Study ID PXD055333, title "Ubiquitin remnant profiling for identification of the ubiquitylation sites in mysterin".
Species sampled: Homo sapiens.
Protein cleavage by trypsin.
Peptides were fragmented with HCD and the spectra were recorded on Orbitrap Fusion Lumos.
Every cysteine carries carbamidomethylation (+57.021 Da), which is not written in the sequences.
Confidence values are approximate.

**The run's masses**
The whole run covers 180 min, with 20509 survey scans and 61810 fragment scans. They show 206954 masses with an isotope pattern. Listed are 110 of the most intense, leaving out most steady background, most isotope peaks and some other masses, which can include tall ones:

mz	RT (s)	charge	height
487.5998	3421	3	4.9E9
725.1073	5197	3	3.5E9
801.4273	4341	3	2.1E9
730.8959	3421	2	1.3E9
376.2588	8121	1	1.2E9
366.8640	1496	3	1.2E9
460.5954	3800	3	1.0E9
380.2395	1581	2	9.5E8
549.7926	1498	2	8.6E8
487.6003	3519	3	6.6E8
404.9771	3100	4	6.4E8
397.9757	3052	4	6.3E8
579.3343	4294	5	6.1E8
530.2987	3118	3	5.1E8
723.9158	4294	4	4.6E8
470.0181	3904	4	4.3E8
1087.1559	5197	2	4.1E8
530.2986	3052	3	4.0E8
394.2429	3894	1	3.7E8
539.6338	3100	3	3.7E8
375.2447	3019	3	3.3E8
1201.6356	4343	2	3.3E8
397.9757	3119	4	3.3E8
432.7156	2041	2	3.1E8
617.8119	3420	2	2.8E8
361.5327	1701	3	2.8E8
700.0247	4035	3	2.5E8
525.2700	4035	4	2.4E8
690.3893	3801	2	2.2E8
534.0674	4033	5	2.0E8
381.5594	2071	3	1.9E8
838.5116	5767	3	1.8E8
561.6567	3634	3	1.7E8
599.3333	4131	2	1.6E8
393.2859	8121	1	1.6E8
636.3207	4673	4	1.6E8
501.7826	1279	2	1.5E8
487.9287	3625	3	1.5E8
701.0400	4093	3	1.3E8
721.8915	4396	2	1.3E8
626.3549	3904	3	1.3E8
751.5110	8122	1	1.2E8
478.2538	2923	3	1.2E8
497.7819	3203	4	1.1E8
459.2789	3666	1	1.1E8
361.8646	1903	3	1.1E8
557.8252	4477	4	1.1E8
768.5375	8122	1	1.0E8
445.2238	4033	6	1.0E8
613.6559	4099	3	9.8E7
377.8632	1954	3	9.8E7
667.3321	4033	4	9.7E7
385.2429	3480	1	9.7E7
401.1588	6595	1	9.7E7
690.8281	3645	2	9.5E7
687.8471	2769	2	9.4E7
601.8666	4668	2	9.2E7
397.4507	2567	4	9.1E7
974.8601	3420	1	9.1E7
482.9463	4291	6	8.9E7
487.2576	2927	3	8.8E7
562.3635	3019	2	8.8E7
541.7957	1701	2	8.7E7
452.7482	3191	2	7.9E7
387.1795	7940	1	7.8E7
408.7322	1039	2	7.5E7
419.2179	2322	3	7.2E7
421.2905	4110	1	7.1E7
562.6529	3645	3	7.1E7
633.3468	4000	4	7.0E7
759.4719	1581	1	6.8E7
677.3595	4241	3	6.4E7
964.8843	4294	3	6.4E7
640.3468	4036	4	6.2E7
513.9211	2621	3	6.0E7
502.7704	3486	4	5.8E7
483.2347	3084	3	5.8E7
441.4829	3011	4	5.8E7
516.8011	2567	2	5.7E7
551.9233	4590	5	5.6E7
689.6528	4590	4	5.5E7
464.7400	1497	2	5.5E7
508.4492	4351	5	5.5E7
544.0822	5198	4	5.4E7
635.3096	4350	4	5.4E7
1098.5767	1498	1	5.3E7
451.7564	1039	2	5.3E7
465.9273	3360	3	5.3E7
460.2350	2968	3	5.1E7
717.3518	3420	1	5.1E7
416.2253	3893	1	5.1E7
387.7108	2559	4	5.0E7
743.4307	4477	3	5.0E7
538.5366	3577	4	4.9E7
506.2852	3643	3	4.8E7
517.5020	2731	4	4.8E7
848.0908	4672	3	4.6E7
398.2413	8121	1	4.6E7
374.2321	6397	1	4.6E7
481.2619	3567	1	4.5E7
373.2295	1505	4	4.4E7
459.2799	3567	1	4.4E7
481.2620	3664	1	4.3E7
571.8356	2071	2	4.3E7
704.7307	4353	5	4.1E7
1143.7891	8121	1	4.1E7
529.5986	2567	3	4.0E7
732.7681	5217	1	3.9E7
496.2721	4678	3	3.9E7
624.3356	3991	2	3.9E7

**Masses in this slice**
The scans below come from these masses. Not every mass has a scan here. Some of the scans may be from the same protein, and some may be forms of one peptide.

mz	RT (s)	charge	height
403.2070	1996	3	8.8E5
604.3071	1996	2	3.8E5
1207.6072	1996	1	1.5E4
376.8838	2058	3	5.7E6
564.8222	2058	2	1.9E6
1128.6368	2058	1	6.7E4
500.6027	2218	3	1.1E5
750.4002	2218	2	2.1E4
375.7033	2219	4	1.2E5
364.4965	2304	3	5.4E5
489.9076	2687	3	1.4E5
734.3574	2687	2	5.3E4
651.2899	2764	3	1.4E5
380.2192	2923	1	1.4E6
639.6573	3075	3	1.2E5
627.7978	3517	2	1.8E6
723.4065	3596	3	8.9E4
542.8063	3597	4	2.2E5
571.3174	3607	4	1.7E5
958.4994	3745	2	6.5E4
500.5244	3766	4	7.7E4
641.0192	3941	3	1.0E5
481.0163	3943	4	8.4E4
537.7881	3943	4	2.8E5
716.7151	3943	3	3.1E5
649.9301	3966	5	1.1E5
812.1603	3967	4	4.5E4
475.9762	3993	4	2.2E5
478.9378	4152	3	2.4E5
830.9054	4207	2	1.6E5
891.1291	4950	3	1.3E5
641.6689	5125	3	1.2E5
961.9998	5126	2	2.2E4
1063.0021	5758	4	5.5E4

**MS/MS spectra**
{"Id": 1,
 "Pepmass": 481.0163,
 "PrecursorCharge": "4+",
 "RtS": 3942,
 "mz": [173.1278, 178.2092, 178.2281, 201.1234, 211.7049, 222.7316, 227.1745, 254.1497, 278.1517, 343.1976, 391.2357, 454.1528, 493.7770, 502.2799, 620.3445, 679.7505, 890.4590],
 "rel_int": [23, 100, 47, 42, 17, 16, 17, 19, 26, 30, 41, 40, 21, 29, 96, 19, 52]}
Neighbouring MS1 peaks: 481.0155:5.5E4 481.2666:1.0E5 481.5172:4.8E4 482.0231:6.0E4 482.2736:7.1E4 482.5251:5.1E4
Peak annotations: 278.1517: y(2); 391.2357: y(3); 620.3445: y(5); 343.1976: LTQ internal
First choice: K[+114.0429]ATEGKTSLSALTQLMK
Est. probability: 35%
Alternative assignments: KATEGK[+114.0429]TSLSALTQLMK 25%
Positional isomers that this scan does not fully resolve.

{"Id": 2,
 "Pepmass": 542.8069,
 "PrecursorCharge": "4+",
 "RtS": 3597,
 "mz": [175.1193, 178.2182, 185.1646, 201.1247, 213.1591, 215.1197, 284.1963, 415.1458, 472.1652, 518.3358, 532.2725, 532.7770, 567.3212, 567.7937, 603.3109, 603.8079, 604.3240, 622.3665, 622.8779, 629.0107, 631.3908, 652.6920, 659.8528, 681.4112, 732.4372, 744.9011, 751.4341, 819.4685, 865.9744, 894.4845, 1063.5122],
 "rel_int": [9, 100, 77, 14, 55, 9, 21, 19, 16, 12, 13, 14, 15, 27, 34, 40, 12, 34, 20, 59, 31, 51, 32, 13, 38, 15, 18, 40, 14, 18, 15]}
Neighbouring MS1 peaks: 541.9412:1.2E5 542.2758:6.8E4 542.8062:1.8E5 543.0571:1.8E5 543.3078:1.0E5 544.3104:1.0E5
Peak annotations: 175.1193: y(1); 631.3908: y(6); 732.4372: y(7); 819.4685: y(8); 532.2725: y(10)++; 567.7937: y(11)++; 603.3109: y(12)++; 659.8528: y(13)++; 744.9011: y(15)++; 865.9744: y(16)++; 894.4845: y(17)++; 629.0107: y(18)+++; 652.6920: y(19)+++; 213.1591: b(2); 284.1963: b(3); 185.1646: a(2); 201.1247: SI internal; 532.7770: y(10)++ 13C; 603.8079: y(12)++ 13C
First choice: IVAPGK[+114.0429]GILAADESTGSIAKR
Est. probability: 99%
Alternative assignments: none

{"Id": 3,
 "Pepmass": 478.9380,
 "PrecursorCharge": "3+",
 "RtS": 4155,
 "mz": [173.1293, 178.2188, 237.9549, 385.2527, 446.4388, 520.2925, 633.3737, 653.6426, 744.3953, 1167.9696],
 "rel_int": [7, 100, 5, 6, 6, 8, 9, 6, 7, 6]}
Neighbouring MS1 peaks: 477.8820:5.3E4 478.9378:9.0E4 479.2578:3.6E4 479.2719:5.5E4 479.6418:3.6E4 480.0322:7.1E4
Peak annotations: 520.2925: y(3); 633.3737: y(4); 744.3953: y(5)-NH3
First choice: TSLSALTQLMK[+114.0429]K
Est. probability: 55%
Alternative assignments: none

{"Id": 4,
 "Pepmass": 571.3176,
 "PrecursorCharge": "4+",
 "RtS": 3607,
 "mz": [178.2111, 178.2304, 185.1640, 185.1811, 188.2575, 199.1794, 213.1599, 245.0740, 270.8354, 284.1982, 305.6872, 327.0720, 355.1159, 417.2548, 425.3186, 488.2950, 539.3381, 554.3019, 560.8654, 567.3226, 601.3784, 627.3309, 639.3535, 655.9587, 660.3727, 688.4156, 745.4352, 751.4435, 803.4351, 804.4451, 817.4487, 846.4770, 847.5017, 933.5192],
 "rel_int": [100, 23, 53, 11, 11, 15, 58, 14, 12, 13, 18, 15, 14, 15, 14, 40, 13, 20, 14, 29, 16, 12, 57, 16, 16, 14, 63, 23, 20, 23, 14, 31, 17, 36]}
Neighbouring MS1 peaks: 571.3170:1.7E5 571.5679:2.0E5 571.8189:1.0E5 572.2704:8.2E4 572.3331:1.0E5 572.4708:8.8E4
Peak annotations: 417.2548: y(2); 488.2950: y(3); 601.3784: y(4); 688.4156: y(5); 745.4352: y(6); 846.4770: y(7); 933.5192: y(8); 213.1599: b(2); 284.1982: b(3); 185.1640: a(2); 567.3226: PGK[+114.0429]GI internal
First choice: IVAPGK[+114.0429]GILAADESTGSIAK[+114.0429]R
Est. probability: 35%
Alternative assignments: none

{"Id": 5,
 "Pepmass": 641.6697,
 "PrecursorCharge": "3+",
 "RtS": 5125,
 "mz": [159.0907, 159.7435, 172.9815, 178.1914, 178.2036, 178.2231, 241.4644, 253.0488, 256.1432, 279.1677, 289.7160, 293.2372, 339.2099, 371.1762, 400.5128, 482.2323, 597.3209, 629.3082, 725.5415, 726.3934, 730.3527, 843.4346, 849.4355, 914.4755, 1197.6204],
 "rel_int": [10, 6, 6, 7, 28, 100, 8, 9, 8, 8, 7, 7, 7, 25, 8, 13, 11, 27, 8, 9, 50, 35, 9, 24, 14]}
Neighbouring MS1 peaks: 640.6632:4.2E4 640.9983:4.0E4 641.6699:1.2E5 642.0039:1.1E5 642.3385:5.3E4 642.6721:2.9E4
Peak annotations: 482.2323: y(4); 629.3082: y(5); 730.3527: y(6); 843.4346: y(7); 914.4755: y(8); 1197.6204: y(10); 371.1762: b(3); 726.3934: b(5); 597.3209: b(9)++; 159.0907: immonium W
First choice: CPLLK[+114.0429]PWALTFSYGR
Est. probability: 99%
Alternative assignments: none

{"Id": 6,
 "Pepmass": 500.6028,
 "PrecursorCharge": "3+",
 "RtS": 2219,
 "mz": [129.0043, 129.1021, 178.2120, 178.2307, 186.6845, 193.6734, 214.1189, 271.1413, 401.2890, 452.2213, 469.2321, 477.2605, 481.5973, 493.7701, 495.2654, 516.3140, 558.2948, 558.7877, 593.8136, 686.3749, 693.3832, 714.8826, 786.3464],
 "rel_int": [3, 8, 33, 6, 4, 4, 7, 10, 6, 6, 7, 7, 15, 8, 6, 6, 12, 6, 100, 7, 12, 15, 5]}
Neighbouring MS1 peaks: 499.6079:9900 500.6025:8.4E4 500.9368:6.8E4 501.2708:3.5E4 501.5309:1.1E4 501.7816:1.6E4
Peak annotations: 401.2890: y(3); 516.3140: y(4); 493.7701: y(8)++; 558.2948: y(9)++; 593.8136: y(10)++; 714.8826: y(11)++
First choice: AK[+114.0429]AERENADIIR
Est. probability: 99%
Alternative assignments: none

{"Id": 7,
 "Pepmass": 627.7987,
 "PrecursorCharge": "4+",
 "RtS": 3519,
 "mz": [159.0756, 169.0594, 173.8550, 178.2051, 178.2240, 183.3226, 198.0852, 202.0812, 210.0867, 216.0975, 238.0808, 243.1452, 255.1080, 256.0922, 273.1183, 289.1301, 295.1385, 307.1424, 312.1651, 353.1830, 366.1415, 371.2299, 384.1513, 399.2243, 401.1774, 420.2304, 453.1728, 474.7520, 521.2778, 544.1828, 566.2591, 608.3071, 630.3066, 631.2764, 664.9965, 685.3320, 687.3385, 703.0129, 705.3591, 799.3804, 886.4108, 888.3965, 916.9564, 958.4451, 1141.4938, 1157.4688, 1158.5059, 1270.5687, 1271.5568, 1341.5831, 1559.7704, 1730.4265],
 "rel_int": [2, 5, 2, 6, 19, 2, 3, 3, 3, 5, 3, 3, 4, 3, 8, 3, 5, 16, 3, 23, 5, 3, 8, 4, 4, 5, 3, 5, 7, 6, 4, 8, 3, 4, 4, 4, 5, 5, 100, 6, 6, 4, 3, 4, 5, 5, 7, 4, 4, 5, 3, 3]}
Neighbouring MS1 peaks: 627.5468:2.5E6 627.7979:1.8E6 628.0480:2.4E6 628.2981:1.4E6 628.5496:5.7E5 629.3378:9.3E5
Peak annotations: 685.3320: y(13)++; 703.0129: y(24)+++; 159.0756: b(2); 216.0975: b(3); 273.1183: b(4); 401.1774: b(6); 420.2304: y(7)-H2O++; 198.0852: b(3)-H2O; 255.1080: b(4)-H2O; 1158.5059: b(29)-NH3++
First choice: SAGGGAGPGGAAGGGVGGGDEPGSPAQGK[+114.0429]R with an M+1 precursor
Est. probability: 50%
Alternative assignments: none

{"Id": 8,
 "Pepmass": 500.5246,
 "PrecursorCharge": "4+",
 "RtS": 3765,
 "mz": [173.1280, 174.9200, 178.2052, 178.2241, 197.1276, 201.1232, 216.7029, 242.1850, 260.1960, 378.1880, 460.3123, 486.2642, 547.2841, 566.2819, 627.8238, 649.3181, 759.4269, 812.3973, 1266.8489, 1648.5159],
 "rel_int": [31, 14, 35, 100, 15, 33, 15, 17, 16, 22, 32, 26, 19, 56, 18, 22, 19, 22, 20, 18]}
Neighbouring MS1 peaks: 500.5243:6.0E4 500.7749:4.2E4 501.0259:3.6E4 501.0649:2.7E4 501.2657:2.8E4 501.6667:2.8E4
Peak annotations: 260.1960: y(2); 460.3123: y(4); 242.1850: b(2); 486.2642: b(4); 649.3181: b(5)
First choice: KLEDYYKIDEK[+114.0429]SLIK
Est. probability: 70%
Alternative assignments: KLEDYYK[+114.0429]IDEKSLIK 15%
Positional isomers that this scan does not fully resolve.

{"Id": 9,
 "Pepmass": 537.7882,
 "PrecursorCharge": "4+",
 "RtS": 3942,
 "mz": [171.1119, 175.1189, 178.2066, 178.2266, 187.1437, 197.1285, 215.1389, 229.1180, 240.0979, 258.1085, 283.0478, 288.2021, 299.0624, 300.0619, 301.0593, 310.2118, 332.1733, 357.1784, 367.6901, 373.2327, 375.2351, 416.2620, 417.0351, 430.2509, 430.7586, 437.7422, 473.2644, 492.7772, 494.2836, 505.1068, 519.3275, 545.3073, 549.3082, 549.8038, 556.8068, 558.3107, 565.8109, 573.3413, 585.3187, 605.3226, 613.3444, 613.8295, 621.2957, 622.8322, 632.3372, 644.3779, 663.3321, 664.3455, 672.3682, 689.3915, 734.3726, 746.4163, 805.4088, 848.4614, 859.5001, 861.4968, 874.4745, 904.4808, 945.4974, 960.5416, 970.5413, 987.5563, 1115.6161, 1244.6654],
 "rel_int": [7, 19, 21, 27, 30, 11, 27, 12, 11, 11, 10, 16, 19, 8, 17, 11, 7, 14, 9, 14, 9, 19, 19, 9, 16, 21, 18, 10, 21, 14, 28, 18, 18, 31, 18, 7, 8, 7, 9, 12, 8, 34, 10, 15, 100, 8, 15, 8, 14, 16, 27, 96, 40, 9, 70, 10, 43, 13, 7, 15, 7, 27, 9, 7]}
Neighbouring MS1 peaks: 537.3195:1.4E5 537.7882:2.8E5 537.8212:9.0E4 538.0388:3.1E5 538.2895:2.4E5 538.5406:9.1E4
Peak annotations: 175.1189: y(1); 288.2021: y(2); 416.2620: y(3); 545.3073: y(4); 632.3372: y(5); 874.4745: y(6); 437.7422: y(6)++; 987.5563: y(7); 494.2836: y(7)++; 1115.6161: y(8); 558.3107: y(8)++; 1244.6654: y(9); 622.8322: y(9)++; 672.3682: y(10)++; 663.3321: b(5); 332.1733: b(5)++; 734.3726: b(6); 367.6901: b(6)++; 805.4088: b(7); 904.4808: b(8); 970.5413: y(7)-NH3; 549.3082: y(8)-H2O++; 549.8038: y(8)-NH3++; 613.8295: y(9)-H2O++; 171.1119: AV internal; 229.1180: VE internal; 240.0979: EQ-H2O internal; 258.1085: EQ internal; 357.1784: VEQ internal
First choice: LKEYEAAVEQLK[+114.0429]SEQIR
Est. probability: 99%
Alternative assignments: none

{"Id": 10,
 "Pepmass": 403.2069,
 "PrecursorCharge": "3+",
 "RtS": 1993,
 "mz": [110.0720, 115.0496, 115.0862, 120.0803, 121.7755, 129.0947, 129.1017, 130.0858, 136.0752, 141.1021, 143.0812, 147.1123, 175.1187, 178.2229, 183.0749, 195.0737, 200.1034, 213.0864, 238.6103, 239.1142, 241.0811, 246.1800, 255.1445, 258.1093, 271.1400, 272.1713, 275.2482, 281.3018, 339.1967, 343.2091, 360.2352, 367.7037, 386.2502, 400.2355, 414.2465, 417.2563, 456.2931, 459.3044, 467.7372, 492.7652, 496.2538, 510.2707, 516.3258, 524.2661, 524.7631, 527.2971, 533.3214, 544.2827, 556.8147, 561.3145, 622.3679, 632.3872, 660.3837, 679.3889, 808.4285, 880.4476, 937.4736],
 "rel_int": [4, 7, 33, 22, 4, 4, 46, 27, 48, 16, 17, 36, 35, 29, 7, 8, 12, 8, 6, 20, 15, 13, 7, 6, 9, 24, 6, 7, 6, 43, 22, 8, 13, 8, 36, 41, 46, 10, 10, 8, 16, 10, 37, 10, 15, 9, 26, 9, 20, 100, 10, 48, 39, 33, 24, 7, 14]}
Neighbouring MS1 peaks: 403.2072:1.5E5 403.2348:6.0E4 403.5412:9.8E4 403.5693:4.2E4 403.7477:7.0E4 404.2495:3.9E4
Peak annotations: 175.1187: y(1); 417.2563: y(2); 516.3258: y(3); 679.3889: y(4); 808.4285: y(5); 937.4736: y(6); 143.0812: b(2); 271.1400: b(3); 524.2661: y(7)-H2O++; 115.0862: a(2); 136.0752: immonium Y
First choice: AAQEEYVK[+114.0429]R
Est. probability: 99%
Alternative assignments: none

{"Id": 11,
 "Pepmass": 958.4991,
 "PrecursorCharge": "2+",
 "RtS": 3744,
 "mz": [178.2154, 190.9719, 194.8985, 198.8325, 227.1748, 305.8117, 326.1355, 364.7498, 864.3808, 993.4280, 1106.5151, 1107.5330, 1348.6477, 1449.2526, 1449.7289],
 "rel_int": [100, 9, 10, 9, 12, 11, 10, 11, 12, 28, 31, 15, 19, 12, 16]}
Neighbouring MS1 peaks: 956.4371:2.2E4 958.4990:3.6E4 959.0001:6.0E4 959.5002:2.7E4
Peak annotations: 864.3808: y(7); 993.4280: y(8); 1106.5151: y(9); 1348.6477: y(10); 227.1748: b(2)
First choice: LIQNVK[+114.0429]IENESDMIR
Est. probability: 90%
Alternative assignments: none

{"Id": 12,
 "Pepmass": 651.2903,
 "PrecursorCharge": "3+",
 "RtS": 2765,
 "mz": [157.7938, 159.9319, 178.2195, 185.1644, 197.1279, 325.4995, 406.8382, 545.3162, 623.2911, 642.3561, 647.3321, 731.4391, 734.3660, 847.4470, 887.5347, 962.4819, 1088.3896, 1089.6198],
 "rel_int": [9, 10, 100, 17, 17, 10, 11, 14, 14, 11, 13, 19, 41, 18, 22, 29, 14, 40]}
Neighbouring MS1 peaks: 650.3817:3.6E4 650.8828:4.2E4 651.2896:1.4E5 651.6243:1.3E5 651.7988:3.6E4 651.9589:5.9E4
Peak annotations: 647.3321: y(4); 734.3660: y(5); 847.4470: y(6); 962.4819: y(7); 1088.3896: b(9)-NH3
First choice: QLQDSCEEDLSEK[+114.0429]EK
Est. probability: 80%
Alternative assignments: QLQDSCEEDLSEKEK[+114.0429] 10%
Positional isomers that this scan does not fully resolve.

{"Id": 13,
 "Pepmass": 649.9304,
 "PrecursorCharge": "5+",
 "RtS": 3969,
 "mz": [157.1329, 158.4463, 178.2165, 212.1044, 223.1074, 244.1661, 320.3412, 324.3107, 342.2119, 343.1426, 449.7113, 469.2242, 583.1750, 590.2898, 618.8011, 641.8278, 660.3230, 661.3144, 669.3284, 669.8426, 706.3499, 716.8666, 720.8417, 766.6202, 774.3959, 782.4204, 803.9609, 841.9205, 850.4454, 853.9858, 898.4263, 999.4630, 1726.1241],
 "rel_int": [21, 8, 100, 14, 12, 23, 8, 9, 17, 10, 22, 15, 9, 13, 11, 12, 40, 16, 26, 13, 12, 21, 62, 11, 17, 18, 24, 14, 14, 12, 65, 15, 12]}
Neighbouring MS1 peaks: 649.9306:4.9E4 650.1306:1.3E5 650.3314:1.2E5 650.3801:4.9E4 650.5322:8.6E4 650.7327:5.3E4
Peak annotations: 898.4263: y(8); 449.7113: y(8)++; 999.4630: y(9); 720.8417: y(13)++; 841.9205: y(14)++; 661.3144: b(6); 774.3959: b(7); 469.2242: b(8)++; 590.2898: b(10)++; 618.8011: b(11)++; 669.3284: b(12)++; 782.4204: b(14)++; 660.3230: b(12)-H2O++; 716.8666: b(13)-H2O++; 157.1329: a(2); 244.1661: a(3); 212.1044: PN internal; 343.1426: PNM internal
First choice: ALSDHHIYLEGTLLK[+114.0429]PNMVTPGHACTQK
Est. probability: 90%
Alternative assignments: none

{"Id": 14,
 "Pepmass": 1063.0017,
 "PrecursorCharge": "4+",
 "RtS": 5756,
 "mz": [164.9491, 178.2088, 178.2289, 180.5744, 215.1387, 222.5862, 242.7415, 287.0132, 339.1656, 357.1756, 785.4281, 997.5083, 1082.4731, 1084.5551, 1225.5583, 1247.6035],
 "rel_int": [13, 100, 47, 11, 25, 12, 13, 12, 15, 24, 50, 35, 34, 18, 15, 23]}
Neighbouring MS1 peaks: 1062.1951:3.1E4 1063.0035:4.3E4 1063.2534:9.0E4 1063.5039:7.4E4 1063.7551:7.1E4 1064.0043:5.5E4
Peak annotations: 785.4281: y(7); 997.5083: y(9); 1084.5551: y(10); 1247.6035: y(11); 1082.4731: y(18)++; 357.1756: b(3); 339.1656: b(3)-H2O; 215.1387: a(2)
First choice: EINISFIPHESQVYTLDVPDAFYYCYSPDPGNAK[+114.0429]GK
Est. probability: 60%
Alternative assignments: none

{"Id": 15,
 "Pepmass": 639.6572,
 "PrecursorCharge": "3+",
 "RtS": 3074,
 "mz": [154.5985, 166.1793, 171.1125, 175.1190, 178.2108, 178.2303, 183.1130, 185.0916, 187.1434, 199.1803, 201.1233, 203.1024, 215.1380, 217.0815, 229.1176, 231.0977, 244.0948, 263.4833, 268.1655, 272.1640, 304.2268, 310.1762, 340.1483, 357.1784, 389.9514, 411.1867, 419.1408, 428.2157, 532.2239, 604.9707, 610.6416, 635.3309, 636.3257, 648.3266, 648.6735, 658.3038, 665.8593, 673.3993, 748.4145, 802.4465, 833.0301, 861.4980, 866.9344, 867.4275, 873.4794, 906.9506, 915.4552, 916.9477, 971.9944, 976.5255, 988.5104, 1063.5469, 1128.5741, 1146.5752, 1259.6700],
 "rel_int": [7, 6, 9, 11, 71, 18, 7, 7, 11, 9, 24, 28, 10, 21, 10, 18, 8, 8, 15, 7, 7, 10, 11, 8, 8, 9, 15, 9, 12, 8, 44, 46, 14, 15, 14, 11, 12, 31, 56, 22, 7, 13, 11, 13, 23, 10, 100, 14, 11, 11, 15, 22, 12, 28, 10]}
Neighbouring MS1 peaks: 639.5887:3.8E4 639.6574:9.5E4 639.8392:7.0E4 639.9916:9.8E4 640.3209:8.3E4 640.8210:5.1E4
Peak annotations: 673.3993: y(5); 802.4465: y(6); 873.4794: y(7); 988.5104: y(8); 1146.5752: y(10); 1259.6700: y(11); 665.8593: y(12)++; 231.0977: b(2); 658.3038: b(6); 1128.5741: y(10)-H2O; 203.1024: a(2); 357.1784: QDL internal; 428.2157: QDLA internal
First choice: TEQDLALGTDAEGQK[+114.0429]VK
Est. probability: 70%
Alternative assignments: TEQDLALGTDAEGQKVK[+114.0429] 25%
Positional isomers that this scan does not fully resolve.

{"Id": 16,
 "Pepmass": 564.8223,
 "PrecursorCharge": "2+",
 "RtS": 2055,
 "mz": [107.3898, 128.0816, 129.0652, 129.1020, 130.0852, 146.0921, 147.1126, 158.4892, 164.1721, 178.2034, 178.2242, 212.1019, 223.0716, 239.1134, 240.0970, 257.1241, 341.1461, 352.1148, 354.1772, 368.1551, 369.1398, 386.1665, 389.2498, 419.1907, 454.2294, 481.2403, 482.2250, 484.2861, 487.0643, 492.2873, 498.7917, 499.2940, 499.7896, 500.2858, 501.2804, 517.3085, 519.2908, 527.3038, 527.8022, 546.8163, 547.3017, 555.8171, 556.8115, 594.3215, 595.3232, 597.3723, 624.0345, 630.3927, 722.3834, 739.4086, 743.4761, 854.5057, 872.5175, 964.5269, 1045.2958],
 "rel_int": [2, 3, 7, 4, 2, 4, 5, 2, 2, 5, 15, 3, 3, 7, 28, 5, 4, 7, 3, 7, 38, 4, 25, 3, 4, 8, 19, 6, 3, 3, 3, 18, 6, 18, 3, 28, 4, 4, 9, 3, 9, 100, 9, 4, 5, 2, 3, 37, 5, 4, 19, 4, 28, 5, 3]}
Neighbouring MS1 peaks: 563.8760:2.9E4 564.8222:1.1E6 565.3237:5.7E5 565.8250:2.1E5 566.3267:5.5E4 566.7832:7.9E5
Peak annotations: 147.1126: y(1); 389.2498: y(2); 517.3085: y(3); 630.3927: y(4); 743.4761: y(5); 872.5175: y(6); 257.1241: b(2); 386.1665: b(3); 129.1020: y(1)-H2O; 130.0852: y(1)-NH3; 500.2858: y(3)-NH3; 854.5057: y(6)-H2O; 239.1134: b(2)-H2O; 240.0970: b(2)-NH3; 368.1551: b(3)-H2O; 369.1398: b(3)-NH3; 481.2403: b(4)-H2O; 482.2250: b(4)-NH3; 594.3215: b(5)-H2O; 722.3834: b(6)-H2O; 964.5269: b(7)-H2O; 555.8171: precursor-H2O++; 484.2861: IQK[+114.0429] internal; 597.3723: LIQK[+114.0429] internal
First choice: QQELIQK[+114.0429]K
Est. probability: 99%
Alternative assignments: none

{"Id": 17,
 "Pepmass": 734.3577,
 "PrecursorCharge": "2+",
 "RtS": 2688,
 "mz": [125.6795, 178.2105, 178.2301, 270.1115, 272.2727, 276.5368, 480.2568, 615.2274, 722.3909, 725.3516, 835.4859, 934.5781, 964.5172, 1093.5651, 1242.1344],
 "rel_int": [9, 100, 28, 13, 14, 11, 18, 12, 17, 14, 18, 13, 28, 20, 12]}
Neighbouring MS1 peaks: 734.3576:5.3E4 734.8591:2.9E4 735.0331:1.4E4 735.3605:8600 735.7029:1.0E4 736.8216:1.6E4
Peak annotations: 480.2568: y(4); 722.3909: y(5); 835.4859: y(6); 964.5172: y(7); 1093.5651: y(8); 270.1115: b(3)-H2O; 615.2274: b(6)-H2O; 725.3516: precursor-H2O++
First choice: EASSEELK[+114.0429]AAYR
Est. probability: 90%
Alternative assignments: none

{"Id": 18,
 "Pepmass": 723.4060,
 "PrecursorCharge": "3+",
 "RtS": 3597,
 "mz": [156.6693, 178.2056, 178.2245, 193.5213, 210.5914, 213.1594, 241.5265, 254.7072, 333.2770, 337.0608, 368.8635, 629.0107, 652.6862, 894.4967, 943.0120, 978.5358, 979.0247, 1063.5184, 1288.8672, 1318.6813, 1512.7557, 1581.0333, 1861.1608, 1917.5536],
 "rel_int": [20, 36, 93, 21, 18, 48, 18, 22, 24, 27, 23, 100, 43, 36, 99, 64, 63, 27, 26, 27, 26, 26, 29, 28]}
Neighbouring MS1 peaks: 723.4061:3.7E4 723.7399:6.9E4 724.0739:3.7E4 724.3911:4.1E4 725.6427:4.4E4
The same neutral mass as scan 2, in a different charge state and at about the same time. Recurring here: scan 2's b(2), y(17)++, y(18)+++ and y(19)+++.
Peak annotations: 1063.5184: y(10); 1318.6813: y(13); 894.4967: y(17)++; 943.0120: y(18)++; 629.0107: y(18)+++; 978.5358: y(19)++; 652.6862: y(19)+++; 213.1594: b(2)
First choice: IVAPGK[+114.0429]GILAADESTGSIAKR
Est. probability: 85%
Alternative assignments: none

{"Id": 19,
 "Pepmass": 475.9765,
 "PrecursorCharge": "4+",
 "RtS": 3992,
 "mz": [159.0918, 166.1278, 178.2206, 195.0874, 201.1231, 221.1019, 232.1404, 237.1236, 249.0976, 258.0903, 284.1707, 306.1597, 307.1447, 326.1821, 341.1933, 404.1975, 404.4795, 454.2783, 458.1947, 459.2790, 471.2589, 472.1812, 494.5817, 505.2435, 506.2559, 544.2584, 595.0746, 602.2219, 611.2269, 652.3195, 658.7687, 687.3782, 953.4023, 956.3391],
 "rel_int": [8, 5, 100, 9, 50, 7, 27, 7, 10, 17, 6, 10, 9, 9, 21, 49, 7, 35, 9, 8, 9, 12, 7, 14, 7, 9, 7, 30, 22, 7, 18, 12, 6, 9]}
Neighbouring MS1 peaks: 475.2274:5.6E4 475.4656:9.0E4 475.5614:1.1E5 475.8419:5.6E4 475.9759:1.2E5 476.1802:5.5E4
Peak annotations: 284.1707: y(2); 341.1933: y(3); 454.2783: y(4); 611.2269: b(9)++; 249.0976: b(2)-H2O; 472.1812: b(7)-H2O++; 602.2219: b(9)-H2O++; 658.7687: b(10)-H2O++
First choice: EHCYSFHMELLLGHK
Est. probability: 90%
Alternative assignments: none

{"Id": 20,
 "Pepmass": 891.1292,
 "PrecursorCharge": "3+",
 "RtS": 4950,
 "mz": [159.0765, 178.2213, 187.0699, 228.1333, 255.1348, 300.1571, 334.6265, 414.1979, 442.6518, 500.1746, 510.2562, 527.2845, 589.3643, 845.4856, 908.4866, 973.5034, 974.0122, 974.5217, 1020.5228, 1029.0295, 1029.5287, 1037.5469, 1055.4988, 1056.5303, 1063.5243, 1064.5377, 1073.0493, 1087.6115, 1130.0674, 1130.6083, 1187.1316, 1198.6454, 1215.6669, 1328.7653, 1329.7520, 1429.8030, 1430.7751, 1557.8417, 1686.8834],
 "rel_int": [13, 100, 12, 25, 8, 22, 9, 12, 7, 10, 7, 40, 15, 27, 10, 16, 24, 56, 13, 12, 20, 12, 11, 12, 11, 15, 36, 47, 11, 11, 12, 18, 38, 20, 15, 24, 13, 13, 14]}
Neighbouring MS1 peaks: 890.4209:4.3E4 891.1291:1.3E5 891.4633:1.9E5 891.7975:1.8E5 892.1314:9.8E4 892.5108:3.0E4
Peak annotations: 589.3643: y(4); 845.4856: y(6); 974.5217: y(7); 1087.6115: y(8); 1215.6669: y(9); 1328.7653: y(10); 1429.8030: y(11); 1557.8417: y(12); 1686.8834: y(13); 973.5034: y(15)++; 1037.5469: y(16)++; 1073.0493: y(17)++; 187.0699: b(2); 300.1571: b(3); 414.1979: b(4); 527.2845: b(5); 1198.6454: y(9)-NH3; 1029.0295: y(16)-NH3++; 1064.5377: y(17)-NH3++; 510.2562: b(5)-NH3; 159.0765: a(2); 228.1333: LN internal; 974.0122: y(15)++ 13C; 1029.5287: y(16)-NH3++ 13C
First choice: DALNLAQMQEQTLQLEQQSK[+114.0429]LK
Est. probability: 98%
Alternative assignments: none

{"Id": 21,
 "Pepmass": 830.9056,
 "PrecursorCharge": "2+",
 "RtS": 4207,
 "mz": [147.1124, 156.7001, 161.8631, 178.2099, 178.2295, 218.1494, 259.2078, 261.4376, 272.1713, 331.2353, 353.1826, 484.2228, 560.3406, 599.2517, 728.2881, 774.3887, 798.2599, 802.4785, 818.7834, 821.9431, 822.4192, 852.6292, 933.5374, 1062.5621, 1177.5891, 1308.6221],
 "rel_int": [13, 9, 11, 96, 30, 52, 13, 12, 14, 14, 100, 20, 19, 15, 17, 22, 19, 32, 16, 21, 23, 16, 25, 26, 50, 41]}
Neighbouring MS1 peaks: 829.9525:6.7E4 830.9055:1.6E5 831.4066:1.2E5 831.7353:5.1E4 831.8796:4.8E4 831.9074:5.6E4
Peak annotations: 147.1124: y(1); 218.1494: y(2); 331.2353: y(3); 560.3406: y(5); 802.4785: y(6); 1062.5621: y(8); 1177.5891: y(9); 1308.6221: y(10); 353.1826: b(3); 484.2228: b(4); 599.2517: b(5); 728.2881: b(6)
First choice: [-17.0265]-QLQMDEMK[+114.0429]QTIAK
Est. probability: 99%
Alternative assignments: none

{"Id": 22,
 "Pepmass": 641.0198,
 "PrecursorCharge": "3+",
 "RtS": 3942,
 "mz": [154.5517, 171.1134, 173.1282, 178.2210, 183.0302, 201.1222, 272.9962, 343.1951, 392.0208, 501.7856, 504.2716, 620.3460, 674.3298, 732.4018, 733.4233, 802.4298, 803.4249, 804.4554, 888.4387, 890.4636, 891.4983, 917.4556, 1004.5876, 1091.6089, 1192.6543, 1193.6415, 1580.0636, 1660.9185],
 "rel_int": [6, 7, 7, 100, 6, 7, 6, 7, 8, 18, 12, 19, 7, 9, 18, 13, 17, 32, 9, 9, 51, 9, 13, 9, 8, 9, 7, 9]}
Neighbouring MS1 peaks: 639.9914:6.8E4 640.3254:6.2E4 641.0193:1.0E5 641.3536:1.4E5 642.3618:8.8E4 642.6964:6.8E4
Peak annotations: 620.3460: y(5); 733.4233: y(6); 804.4554: y(7); 891.4983: y(8); 1004.5876: y(9); 1091.6089: y(10); 1192.6543: y(11); 917.4556: b(8); 802.4298: y(14)-NH3++; 173.1282: SL-CO internal; 201.1222: SL internal; 343.1951: LTQ internal
First choice: KATEGK[+114.0429]TSLSALTQLMK
Est. probability: 60%
Alternative assignments: K[+114.0429]ATEGKTSLSALTQLMK 30%
Positional isomers that this scan does not fully resolve.

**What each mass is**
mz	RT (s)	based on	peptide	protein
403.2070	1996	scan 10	AAQEEYVK[+114.0429]R	ALDOA
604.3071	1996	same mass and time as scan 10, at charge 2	AAQEEYVK[+114.0429]R	ALDOA
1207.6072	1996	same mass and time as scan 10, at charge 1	AAQEEYVK[+114.0429]R	ALDOA
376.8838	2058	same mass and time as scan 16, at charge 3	QQELIQK[+114.0429]K	RECQL
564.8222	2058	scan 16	QQELIQK[+114.0429]K	RECQL
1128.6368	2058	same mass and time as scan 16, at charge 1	QQELIQK[+114.0429]K	RECQL
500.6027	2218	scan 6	AK[+114.0429]AERENADIIR	ATAD3A (or a close relative)
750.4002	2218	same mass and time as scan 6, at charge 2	AK[+114.0429]AERENADIIR	ATAD3A (or a close relative)
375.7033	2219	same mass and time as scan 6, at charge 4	AK[+114.0429]AERENADIIR	ATAD3A (or a close relative)
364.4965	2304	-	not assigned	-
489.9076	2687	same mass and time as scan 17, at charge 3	EASSEELK[+114.0429]AAYR	DNAJC11
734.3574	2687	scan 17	EASSEELK[+114.0429]AAYR	DNAJC11
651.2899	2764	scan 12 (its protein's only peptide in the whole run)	QLQDSCEEDLSEK[+114.0429]EK (site uncertain)	CCDC85C (rests on one peptide)
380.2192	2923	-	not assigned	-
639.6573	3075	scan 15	TEQDLALGTDAEGQK[+114.0429]VK (site uncertain)	STXBP3
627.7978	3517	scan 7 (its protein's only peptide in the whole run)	SAGGGAGPGGAAGGGVGGGDEPGSPAQGK[+114.0429]R with an M+1 precursor (only a guess)	TWIST1, if the peptide is right (rests on one peptide)
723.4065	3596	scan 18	IVAPGK[+114.0429]GILAADESTGSIAKR	ALDOA
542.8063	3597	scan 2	IVAPGK[+114.0429]GILAADESTGSIAKR	ALDOA
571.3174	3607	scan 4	IVAPGK[+114.0429]GILAADESTGSIAK[+114.0429]R (only a guess)	ALDOA, if the peptide is right
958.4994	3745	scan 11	LIQNVK[+114.0429]IENESDMIR	STXBP3
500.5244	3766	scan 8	KLEDYYKIDEK[+114.0429]SLIK (site uncertain)	STXBP3
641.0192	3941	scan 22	KATEGK[+114.0429]TSLSALTQLMK (site uncertain)	STXBP3
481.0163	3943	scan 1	K[+114.0429]ATEGKTSLSALTQLMK (only a guess)	STXBP3, if the peptide is right
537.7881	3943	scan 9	LKEYEAAVEQLK[+114.0429]SEQIR	ATAD3A (or a close relative)
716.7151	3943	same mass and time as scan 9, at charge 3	LKEYEAAVEQLK[+114.0429]SEQIR	ATAD3A (or a close relative)
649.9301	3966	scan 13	ALSDHHIYLEGTLLK[+114.0429]PNMVTPGHACTQK	ALDOA
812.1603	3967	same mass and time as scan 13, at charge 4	ALSDHHIYLEGTLLK[+114.0429]PNMVTPGHACTQK	ALDOA
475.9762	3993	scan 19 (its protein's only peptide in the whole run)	EHCYSFHMELLLGHK	MRC2 (rests on one peptide)
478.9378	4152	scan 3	TSLSALTQLMK[+114.0429]K (uncertain)	STXBP3, if the peptide is right
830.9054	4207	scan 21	[-17.0265]-QLQMDEMK[+114.0429]QTIAK	OPTN
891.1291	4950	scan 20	DALNLAQMQEQTLQLEQQSK[+114.0429]LK	ATAD3A (or a close relative)
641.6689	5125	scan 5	CPLLK[+114.0429]PWALTFSYGR	ALDOA
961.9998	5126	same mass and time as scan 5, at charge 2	CPLLK[+114.0429]PWALTFSYGR	ALDOA
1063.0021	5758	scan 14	EINISFIPHESQVYTLDVPDAFYYCYSPDPGNAK[+114.0429]GK (uncertain)	STXBP3, if the peptide is right

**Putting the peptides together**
- Scans 2, 5, 10, 13 and 18: 4 peptides of Fructose-bisphosphate aldolase A (ALDOA, P04075). These scans cover residues 23-43, 216-243, 290-304 and 323-331 of its 364 residues. Scan 4 may belong here too.
- Scans 6, 9 and 20: 3 peptides of ATPase family AAA domain-containing protein 3A (ATAD3A, Q9NVI7). These scans cover residues 73-109 and 197-208 of its 586 residues. Each could also come from a close relative.
- Scans 8, 11, 15 and 22: 4 peptides of Syntaxin-binding protein 3 (STXBP3, O00186). These scans cover residues 214-228, 316-332, 368-384 and 426-440 of its 592 residues. Scans 1, 3 and 14 may belong here too.